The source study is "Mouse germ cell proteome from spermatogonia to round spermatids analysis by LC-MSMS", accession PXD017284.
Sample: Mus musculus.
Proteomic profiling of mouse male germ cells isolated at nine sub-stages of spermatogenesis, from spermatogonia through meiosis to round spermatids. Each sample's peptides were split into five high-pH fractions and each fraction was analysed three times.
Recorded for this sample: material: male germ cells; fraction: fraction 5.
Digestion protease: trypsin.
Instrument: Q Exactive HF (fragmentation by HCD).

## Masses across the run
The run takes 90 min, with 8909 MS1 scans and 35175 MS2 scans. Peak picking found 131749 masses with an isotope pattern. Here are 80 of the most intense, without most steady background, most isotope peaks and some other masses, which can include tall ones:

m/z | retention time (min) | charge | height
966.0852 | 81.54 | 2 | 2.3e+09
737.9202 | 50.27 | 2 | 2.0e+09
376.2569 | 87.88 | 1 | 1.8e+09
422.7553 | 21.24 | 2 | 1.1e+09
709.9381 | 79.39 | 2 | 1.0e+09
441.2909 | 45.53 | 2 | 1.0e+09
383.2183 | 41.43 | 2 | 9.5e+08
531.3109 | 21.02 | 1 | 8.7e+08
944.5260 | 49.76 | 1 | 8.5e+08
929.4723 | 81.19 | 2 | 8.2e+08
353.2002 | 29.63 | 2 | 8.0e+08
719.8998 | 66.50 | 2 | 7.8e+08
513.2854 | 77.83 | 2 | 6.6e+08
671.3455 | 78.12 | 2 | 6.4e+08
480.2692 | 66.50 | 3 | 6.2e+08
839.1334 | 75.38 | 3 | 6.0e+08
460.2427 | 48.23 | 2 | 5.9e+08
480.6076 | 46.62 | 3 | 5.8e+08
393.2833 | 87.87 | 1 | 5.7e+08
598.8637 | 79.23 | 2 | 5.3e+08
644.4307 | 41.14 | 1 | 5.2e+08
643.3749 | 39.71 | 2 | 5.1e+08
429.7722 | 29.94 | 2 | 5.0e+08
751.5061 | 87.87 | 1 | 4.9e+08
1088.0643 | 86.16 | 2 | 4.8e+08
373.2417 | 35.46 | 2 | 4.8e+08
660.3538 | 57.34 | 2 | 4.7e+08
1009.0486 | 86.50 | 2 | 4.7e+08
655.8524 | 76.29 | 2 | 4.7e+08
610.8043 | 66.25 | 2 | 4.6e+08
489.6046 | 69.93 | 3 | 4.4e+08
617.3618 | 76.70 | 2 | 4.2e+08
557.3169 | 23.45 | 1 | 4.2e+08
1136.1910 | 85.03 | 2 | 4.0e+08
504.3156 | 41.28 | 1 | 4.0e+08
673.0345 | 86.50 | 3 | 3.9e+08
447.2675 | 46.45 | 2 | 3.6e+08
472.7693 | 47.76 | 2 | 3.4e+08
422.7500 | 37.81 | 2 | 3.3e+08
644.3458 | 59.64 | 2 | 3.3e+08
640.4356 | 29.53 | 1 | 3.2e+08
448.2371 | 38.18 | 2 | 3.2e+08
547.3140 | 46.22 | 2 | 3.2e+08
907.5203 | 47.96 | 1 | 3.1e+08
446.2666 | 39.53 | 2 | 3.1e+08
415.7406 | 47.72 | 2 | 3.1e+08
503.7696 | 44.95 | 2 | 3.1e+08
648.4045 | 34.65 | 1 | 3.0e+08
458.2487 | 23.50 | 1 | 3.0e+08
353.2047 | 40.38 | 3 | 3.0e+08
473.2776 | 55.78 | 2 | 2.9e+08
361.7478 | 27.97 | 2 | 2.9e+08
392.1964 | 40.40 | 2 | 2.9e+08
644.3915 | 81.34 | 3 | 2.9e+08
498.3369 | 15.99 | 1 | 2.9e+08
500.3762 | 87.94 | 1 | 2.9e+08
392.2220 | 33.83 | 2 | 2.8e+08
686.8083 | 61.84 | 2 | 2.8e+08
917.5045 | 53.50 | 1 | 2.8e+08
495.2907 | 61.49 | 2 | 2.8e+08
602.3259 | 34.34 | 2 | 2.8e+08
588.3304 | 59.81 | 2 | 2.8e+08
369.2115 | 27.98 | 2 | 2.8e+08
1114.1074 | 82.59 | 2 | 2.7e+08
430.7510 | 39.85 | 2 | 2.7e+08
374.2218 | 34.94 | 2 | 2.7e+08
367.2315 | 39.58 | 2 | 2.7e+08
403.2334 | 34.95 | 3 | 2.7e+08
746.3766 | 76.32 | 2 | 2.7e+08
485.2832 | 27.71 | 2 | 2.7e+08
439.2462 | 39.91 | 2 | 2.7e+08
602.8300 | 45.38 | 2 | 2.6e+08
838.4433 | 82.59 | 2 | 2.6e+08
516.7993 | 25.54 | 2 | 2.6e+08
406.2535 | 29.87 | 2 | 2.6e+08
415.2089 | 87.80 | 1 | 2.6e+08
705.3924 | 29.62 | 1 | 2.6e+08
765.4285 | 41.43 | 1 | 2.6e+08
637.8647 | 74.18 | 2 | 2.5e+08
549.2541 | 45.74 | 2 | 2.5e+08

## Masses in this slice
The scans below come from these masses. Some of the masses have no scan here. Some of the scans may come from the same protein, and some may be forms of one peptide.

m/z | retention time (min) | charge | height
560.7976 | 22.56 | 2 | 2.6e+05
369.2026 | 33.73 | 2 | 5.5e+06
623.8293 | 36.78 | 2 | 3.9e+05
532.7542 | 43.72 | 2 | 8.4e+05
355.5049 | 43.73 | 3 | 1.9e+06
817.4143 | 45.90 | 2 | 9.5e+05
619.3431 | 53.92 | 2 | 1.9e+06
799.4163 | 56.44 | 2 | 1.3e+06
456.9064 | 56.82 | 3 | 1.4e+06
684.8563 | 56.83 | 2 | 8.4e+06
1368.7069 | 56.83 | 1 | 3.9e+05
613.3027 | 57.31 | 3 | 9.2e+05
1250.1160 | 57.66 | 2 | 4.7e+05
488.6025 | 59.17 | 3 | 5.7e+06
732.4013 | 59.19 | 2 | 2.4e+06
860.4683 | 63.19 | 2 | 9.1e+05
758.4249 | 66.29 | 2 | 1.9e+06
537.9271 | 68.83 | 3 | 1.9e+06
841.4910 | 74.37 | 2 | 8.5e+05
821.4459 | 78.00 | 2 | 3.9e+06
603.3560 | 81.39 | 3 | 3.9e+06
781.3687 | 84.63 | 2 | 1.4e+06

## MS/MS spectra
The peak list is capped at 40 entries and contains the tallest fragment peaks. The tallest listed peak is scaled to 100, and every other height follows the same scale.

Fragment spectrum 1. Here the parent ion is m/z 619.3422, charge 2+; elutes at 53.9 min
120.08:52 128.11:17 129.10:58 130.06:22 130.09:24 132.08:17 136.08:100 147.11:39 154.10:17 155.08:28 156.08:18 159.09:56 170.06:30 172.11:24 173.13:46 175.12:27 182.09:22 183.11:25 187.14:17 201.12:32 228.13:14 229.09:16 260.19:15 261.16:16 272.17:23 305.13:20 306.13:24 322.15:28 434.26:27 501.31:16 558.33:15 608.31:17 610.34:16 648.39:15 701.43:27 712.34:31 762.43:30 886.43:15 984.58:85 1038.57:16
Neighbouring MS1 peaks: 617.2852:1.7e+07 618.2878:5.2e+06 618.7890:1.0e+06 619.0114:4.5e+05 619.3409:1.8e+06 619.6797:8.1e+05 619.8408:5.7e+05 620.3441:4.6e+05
Annotated peaks: 129.10 -> y1-H2O, 130.09 -> y1-NH3, 136.08 -> Y immonium, 147.11 -> y1, 172.11 -> a2, 182.09 -> b2-H2O, 260.19 -> y2, 434.26 -> y4, 610.34 -> precursor-H2O(2+), 648.39 -> y6, 762.43 -> y7, 1038.57 -> y9
Suggested sequence: QAYLNTISSLK
Chance of being right: 0.99

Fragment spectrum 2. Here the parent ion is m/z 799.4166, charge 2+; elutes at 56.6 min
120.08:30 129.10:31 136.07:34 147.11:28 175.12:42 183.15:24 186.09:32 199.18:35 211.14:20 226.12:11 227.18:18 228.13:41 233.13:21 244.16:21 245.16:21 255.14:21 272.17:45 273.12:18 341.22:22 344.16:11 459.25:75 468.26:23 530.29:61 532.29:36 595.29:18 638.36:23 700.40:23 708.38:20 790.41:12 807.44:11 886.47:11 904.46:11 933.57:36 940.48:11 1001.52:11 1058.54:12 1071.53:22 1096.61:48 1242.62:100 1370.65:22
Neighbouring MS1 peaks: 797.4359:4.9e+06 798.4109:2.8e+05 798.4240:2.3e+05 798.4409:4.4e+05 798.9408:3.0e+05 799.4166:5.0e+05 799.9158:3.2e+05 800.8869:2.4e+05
Annotated peaks: 129.10 -> y1-H2O, 147.11 -> y1, 273.12 -> internal SGQ, 344.16 -> internal ASGQ, 459.25 -> y5, 468.26 -> internal APLW, 530.29 -> y6, 638.36 -> internal PLWAVA, 700.40 -> y8, 790.41 -> precursor-H2O(2+), 1096.61 -> y11
Suggested sequence: SASGQAPLWAVAPSAGK
Chance of being right: 0.90

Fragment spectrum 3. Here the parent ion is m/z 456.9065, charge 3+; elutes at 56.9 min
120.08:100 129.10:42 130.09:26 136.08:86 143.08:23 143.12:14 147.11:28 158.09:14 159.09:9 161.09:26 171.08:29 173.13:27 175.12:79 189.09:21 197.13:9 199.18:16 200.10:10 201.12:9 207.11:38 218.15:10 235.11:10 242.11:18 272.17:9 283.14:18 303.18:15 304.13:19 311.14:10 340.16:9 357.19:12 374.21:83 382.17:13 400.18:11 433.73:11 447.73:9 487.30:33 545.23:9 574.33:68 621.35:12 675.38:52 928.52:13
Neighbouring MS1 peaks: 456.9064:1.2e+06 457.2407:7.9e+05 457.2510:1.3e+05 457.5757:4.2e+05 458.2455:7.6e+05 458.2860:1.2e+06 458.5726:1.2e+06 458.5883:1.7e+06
Annotated peaks: 136.08 -> Y immonium, 158.09 -> y1-NH3, 161.09 -> a2, 171.08 -> b2-H2O, 173.13 -> internal SI-CO, 175.12 -> y1, 189.09 -> b2, 200.10 -> internal AQ, 201.12 -> internal SI, 207.11 -> internal AY-CO, 235.11 -> internal AY, 242.11 -> b3-H2O, 303.18 -> y2, 357.19 -> y3-NH3, 374.21 -> y3, 487.30 -> y4, 574.33 -> y5, 675.38 -> y6, 928.52 -> y9-H2O
Suggested sequence: STAYSALTSIAQR
Chance of being right: 0.99

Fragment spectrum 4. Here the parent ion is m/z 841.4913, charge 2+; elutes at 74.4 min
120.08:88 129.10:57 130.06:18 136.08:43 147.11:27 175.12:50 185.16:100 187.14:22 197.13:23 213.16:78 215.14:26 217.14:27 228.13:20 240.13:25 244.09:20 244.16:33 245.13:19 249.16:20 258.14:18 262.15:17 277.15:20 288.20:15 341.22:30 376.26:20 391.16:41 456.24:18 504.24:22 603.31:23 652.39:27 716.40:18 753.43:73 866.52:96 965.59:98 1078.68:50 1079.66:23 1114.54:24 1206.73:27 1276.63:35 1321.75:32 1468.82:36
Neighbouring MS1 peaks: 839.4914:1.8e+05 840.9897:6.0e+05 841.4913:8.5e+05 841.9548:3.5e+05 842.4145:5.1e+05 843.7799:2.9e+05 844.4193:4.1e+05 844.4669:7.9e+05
Annotated peaks: 120.08 -> F immonium, 175.12 -> y1, 185.16 -> a2, 187.14 -> internal IT-CO, 197.13 -> internal IT-H2O, 213.16 -> b2, 215.14 -> internal IT, 228.13 -> internal QV, 244.09 -> internal DQ, 288.20 -> y2, 341.22 -> internal QLV, 391.16 -> internal FDQ, 456.24 -> internal DQLV, 504.24 -> internal IFDQ, 603.31 -> b5, 652.39 -> y5, 716.40 -> b6, 753.43 -> y6, 866.52 -> y7, 965.59 -> y8, 1078.68 -> y9, 1206.73 -> y10, 1321.75 -> y11, 1468.82 -> y12
Suggested sequence: VIFDQLVITHQVLR with an M+1 precursor
Chance of being right: 0.99

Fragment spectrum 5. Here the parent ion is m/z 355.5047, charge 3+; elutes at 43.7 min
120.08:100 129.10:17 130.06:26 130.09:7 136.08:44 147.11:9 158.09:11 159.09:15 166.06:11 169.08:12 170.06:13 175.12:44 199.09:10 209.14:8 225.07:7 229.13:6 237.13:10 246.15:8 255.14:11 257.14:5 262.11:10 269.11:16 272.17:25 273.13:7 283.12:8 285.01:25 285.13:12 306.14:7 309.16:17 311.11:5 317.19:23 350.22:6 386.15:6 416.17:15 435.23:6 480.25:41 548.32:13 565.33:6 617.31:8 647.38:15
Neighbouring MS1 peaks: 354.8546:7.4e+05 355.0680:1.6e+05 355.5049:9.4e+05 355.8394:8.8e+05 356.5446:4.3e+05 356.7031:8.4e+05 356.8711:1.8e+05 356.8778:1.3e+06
Annotated peaks: 120.08 -> F immonium, 136.08 -> Y immonium, 158.09 -> y1-NH3, 159.09 -> W immonium, 175.12 -> y1, 229.13 -> y2-NH3, 246.15 -> y2, 257.14 -> internal FH-CO, 273.13 -> a2, 283.12 -> b2-H2O, 285.13 -> internal FH, 306.14 -> internal YAA, 309.16 -> y5(2+), 317.19 -> y3, 480.25 -> y4, 617.31 -> y5
Suggested sequence: NWFHYAAR
Chance of being right: 0.99
Another precursor seems to contribute: FMHVLYPR (3+), giving 272.17 -> y2, 416.17 -> b3, 435.23 -> y3, 548.32 -> y4, 647.38 -> y5

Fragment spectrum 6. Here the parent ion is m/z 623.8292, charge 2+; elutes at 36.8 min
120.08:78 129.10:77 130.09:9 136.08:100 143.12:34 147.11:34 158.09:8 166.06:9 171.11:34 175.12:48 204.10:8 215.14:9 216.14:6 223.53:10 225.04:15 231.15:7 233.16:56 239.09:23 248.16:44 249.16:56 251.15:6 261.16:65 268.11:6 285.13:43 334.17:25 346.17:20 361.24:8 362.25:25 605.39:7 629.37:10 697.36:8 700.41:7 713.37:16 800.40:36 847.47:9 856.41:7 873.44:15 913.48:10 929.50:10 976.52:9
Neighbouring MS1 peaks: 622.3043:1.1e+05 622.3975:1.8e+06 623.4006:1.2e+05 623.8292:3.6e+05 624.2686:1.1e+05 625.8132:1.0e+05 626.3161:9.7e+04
Annotated peaks: 120.08 -> F immonium, 129.10 -> y1-H2O, 130.09 -> y1-NH3, 136.08 -> Y immonium, 143.12 -> a2, 147.11 -> y1, 171.11 -> b2, 334.17 -> b3, 713.37 -> y7, 800.40 -> y8, 913.48 -> y9
Suggested sequence: VAYISFGPHAGK
Chance of being right: 0.90

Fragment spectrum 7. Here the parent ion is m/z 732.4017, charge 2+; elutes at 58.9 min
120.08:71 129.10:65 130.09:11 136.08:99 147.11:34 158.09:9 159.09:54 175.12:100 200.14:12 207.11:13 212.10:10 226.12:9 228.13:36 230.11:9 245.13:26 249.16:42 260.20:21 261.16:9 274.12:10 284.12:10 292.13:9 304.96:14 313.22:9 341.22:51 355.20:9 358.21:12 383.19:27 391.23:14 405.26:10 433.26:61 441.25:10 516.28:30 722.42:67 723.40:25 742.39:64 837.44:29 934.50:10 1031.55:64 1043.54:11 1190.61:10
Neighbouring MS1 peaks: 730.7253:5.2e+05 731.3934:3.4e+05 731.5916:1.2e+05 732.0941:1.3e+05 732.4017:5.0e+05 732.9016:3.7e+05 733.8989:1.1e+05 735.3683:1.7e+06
Annotated peaks: 120.08 -> F immonium, 136.08 -> Y immonium, 158.09 -> y1-NH3, 175.12 -> y1, 249.16 -> a2, 261.16 -> internal LF, 405.26 -> a3, 433.26 -> b3, 516.28 -> y9(2+), 722.42 -> y6, 723.40 -> precursor-H2O(2+), 742.39 -> b6, 837.44 -> y7, 934.50 -> y8, 1031.55 -> y9, 1043.54 -> b9, 1190.61 -> b10
Suggested sequence: YLRPPN[Deamidated]TSLFVR
Chance of being right: 0.99

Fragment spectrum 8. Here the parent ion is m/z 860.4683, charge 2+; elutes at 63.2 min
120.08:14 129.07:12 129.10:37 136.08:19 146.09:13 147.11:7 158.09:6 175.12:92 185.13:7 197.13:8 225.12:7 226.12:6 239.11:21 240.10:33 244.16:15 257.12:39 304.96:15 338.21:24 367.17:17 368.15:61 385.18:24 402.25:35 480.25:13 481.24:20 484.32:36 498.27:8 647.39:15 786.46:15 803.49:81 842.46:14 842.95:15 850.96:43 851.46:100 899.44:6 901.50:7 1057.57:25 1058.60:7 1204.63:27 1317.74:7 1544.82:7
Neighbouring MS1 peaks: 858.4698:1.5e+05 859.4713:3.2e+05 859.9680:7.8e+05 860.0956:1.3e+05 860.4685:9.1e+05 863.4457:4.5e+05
Annotated peaks: 120.08 -> F immonium, 136.08 -> Y immonium, 158.09 -> y1-NH3, 175.12 -> y1, 197.13 -> internal PV, 239.11 -> b2-H2O, 240.10 -> b2-NH3, 257.12 -> b2, 367.17 -> b3-H2O, 368.15 -> b3-NH3, 385.18 -> b3, 480.25 -> b4-H2O, 481.24 -> b4-NH3, 484.32 -> y4, 498.27 -> b4, 786.46 -> y6-NH3, 803.49 -> y6, 850.96 -> precursor-H2O(2+), 851.46 -> precursor-NH3(2+), 901.50 -> y7-NH3, 1057.57 -> y9-NH3, 1204.63 -> y10-NH3, 1317.74 -> y11-NH3, 1544.82 -> b13
Suggested sequence: QQQLFGVDYRPVLR with an M+1 precursor
Chance of being right: 0.90

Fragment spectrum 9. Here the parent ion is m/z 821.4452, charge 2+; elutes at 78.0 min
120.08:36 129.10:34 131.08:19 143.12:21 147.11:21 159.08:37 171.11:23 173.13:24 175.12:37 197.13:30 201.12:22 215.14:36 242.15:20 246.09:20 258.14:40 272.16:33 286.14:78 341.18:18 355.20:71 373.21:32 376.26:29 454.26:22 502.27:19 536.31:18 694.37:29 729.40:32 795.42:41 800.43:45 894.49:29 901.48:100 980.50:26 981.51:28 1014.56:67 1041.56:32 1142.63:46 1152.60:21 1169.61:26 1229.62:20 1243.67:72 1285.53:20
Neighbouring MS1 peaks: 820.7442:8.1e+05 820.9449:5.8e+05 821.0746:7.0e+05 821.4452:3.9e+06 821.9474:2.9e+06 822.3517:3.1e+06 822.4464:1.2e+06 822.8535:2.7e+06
Annotated peaks: 175.12 -> y1, 258.14 -> a3, 286.14 -> b3, 502.27 -> y4, 729.40 -> y6, 800.43 -> y7, 901.48 -> y8, 1014.56 -> y9, 1142.63 -> y10, 1243.67 -> y11
Suggested sequence: DGIITQLTANLQQAR
Chance of being right: 0.99
Another precursor seems to contribute: SALTVQFVTGTFIEK (2+), giving 147.11 -> y1, 159.08 -> b2, 272.16 -> b3, 373.21 -> b4, 694.37 -> y6, 795.42 -> y7, 894.49 -> y8, 1041.56 -> y9, 1169.61 -> y10

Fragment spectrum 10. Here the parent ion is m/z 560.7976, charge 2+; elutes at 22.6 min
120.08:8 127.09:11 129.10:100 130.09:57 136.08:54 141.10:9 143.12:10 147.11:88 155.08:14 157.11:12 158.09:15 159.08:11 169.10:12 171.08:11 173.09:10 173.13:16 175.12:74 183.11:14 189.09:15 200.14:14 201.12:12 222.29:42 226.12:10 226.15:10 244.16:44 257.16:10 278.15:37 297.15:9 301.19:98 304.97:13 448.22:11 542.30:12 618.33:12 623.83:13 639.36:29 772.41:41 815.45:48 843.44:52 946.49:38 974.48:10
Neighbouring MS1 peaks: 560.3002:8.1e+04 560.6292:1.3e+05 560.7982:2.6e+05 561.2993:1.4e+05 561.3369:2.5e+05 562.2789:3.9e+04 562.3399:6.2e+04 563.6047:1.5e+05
Annotated peaks: 120.08 -> F immonium, 129.10 -> y1-H2O, 130.09 -> y1-NH3, 147.11 -> y1, 226.12 -> internal PGA, 278.15 -> y2, 618.33 -> b5, 772.41 -> b7, 815.45 -> a8, 843.44 -> b8, 946.49 -> a9, 974.48 -> b9
Suggested sequence: RFVQSPGAMK
Chance of being right: 0.75

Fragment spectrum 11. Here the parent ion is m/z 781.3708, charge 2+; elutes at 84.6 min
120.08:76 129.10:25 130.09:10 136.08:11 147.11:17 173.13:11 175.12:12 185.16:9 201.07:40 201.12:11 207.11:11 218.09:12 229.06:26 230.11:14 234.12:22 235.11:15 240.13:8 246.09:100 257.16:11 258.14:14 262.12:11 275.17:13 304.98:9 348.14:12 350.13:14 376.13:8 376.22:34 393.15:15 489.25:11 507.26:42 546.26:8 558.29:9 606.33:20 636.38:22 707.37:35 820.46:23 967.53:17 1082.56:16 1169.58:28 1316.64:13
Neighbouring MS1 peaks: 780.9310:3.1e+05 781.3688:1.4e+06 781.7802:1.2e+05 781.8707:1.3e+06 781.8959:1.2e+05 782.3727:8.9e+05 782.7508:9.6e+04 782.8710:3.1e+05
Annotated peaks: 120.08 -> F immonium, 129.10 -> y1-H2O, 130.09 -> y1-NH3, 147.11 -> y1, 173.13 -> internal TV-CO, 201.12 -> internal TV, 207.11 -> internal FS-CO, 218.09 -> a2, 229.06 -> b2-NH3, 230.11 -> internal TQ, 234.12 -> internal NF-CO, 235.11 -> internal FS, 246.09 -> b2, 257.16 -> y2-H2O, 258.14 -> y2-NH3, 262.12 -> internal NF, 275.17 -> y2, 350.13 -> internal FSD, 376.13 -> b3-NH3, 376.22 -> y3, 393.15 -> b3, 489.25 -> y4-H2O, 507.26 -> y4, 606.33 -> y5, 707.37 -> y6, 820.46 -> y7, 967.53 -> y8, 1082.56 -> y9, 1169.58 -> y10, 1316.64 -> y11
Suggested sequence: MNFSDFLTVMTQK
Chance of being right: 0.99

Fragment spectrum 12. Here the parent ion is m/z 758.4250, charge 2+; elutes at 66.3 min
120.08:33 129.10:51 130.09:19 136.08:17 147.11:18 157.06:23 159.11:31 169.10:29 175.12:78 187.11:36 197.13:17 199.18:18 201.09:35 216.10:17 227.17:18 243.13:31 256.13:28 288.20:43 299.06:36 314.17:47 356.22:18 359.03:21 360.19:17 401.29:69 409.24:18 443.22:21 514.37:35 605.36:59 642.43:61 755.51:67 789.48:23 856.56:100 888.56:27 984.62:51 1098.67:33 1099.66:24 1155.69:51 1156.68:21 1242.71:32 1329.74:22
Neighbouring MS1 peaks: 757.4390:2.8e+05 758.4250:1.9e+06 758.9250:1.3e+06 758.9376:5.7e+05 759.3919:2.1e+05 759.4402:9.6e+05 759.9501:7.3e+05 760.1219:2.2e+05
Annotated peaks: 159.11 -> a2, 169.10 -> b2-H2O, 175.12 -> y1, 187.11 -> b2, 199.18 -> internal IL-CO, 227.17 -> internal IL, 256.13 -> b3-H2O, 288.20 -> y2, 401.29 -> y3, 514.37 -> y4, 642.43 -> y5, 755.51 -> y6, 856.56 -> y7, 984.62 -> y8, 1098.67 -> y9, 1155.69 -> y10, 1242.71 -> y11, 1329.74 -> y12
Suggested sequence: VSSSGNQTLQILLR
Chance of being right: 0.99

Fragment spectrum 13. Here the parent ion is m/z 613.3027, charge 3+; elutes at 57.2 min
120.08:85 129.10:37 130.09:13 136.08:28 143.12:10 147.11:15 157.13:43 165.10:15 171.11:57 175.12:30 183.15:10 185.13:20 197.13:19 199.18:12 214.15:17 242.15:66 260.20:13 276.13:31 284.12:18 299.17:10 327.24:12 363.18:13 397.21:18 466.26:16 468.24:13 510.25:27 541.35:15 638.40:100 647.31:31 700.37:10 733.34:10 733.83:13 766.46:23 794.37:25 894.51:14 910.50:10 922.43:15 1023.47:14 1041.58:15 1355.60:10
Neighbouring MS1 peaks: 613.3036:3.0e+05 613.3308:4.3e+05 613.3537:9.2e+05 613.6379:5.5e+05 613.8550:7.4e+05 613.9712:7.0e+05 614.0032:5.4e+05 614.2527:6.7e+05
Annotated peaks: 120.08 -> F immonium, 143.12 -> a2, 157.13 -> internal AI-CO, 171.11 -> b2, 175.12 -> y1, 185.13 -> internal AI, 214.15 -> a3, 242.15 -> b3, 276.13 -> internal QF, 363.18 -> y3, 466.26 -> b5-NH3, 510.25 -> y4, 647.31 -> y5, 733.34 -> y13-H2O(2+), 733.83 -> y13-NH3(2+), 794.37 -> y6, 922.43 -> y7, 1023.47 -> y8, 1355.60 -> y12
Suggested sequence: LGAIQSGSTTQFHFGMR
Chance of being right: 0.99

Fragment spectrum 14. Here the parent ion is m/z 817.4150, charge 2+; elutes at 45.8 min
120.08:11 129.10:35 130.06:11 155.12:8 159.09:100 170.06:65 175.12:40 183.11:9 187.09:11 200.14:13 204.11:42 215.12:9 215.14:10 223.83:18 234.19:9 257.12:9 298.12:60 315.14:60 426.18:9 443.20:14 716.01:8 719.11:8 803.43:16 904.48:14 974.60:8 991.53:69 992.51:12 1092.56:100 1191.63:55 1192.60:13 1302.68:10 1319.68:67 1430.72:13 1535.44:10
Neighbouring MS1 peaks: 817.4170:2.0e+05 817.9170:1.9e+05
Annotated peaks: 159.09 -> W immonium, 175.12 -> y1, 257.12 -> internal QQ, 298.12 -> b2-NH3, 315.14 -> b2, 426.18 -> b3-NH3, 443.20 -> b3, 803.43 -> y7, 904.48 -> y8, 991.53 -> y9, 1092.56 -> y10, 1191.63 -> y11, 1319.68 -> y12, 1430.72 -> y13-NH3
Suggested sequence: WQQVTSTSSININR
Chance of being right: 0.99

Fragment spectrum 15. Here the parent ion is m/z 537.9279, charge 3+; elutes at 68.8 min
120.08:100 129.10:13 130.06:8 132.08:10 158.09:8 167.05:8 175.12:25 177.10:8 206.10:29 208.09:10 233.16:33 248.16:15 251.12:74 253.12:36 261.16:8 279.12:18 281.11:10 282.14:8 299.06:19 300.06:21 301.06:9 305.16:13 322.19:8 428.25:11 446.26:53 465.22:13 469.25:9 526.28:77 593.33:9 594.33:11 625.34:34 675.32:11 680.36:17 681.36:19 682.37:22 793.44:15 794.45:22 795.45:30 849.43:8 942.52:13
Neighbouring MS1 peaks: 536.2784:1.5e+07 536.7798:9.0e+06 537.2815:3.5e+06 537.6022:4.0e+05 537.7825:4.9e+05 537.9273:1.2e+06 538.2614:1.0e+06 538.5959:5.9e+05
Annotated peaks: 120.08 -> F immonium, 158.09 -> y1-NH3, 175.12 -> y1, 233.16 -> a2, 261.16 -> b2, 305.16 -> y2-NH3, 322.19 -> y2, 469.25 -> y3, 526.28 -> y4, 625.34 -> y5
Suggested sequence: FISDKDASVVGFFR plus an aluminium ion in place of three protons (+23.958 Da), site not determined
Chance of being right: 0.40

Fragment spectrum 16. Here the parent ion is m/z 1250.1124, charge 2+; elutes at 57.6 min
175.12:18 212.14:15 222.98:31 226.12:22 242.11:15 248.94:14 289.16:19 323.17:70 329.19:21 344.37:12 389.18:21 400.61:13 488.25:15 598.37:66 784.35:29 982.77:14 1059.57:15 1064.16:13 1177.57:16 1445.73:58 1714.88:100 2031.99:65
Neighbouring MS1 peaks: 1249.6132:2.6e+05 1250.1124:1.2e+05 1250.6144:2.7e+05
Annotated peaks: 175.12 -> y1, 226.12 -> internal PQ, 242.11 -> b3, 289.16 -> y3, 323.17 -> internal PPQ, 598.37 -> y6, 784.35 -> b8, 1059.57 -> y11, 1177.57 -> y24(2+), 1445.73 -> y15, 1714.88 -> y18, 2031.99 -> y21
Suggested sequence: SGPPQPGYPTAPTSTSGPGYPLVGGR with an M+1 precursor
Chance of being right: 0.90

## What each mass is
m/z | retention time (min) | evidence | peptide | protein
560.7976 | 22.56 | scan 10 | RFVQSPGAMK (uncertain) | Pcnt, if the peptide is right
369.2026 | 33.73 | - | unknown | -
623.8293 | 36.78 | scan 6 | VAYISFGPHAGK | Rpl14
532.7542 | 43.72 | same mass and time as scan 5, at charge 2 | NWFHYAAR | Smg9
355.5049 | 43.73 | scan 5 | NWFHYAAR | Smg9
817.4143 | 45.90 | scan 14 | WQQVTSTSSININR | Akap9
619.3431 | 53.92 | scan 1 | QAYLNTISSLK | Akap9
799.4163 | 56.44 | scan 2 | SASGQAPLWAVAPSAGK | Pcnt
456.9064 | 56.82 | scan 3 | STAYSALTSIAQR | Nubp2
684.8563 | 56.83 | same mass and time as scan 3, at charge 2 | STAYSALTSIAQR | Nubp2
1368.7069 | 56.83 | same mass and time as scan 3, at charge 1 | STAYSALTSIAQR | Nubp2
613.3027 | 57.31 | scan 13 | LGAIQSGSTTQFHFGMR | Akap9
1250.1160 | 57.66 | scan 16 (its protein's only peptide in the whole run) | SGPPQPGYPTAPTSTSGPGYPLVGGR with an M+1 precursor | Vps37c (rests on one peptide)
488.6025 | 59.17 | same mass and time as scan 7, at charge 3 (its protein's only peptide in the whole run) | YLRPPN[Deamidated]TSLFVR | Srsf10 (rests on one peptide)
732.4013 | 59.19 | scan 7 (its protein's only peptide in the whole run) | YLRPPN[Deamidated]TSLFVR | Srsf10 (rests on one peptide)
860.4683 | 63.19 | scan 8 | QQQLFGVDYRPVLR with an M+1 precursor | Hectd3
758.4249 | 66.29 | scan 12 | VSSSGNQTLQILLR | Akap9
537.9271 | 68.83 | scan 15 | FISDKDASVVGFFR + an aluminium ion in place of three protons (+23.958 Da) (site open) (only a guess) | Pdia3, if the peptide is right
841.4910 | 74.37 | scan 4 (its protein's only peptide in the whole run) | VIFDQLVITHQVLR with an M+1 precursor | Cdk5rap2 (rests on one peptide)
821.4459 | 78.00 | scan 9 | DGIITQLTANLQQAR | Akap9
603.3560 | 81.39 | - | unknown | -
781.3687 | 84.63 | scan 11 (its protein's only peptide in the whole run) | MNFSDFLTVMTQK | Cetn2 (rests on one peptide)

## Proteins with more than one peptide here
- Scans 1, 9, 12, 13 and 14: 5 peptides of A-kinase anchor protein 9 (Akap9, Q70FJ1). These scans cover residues 190-204, 2691-2704, 2882-2892, 3675-3688 and 3780-3796 of its 3797 residues.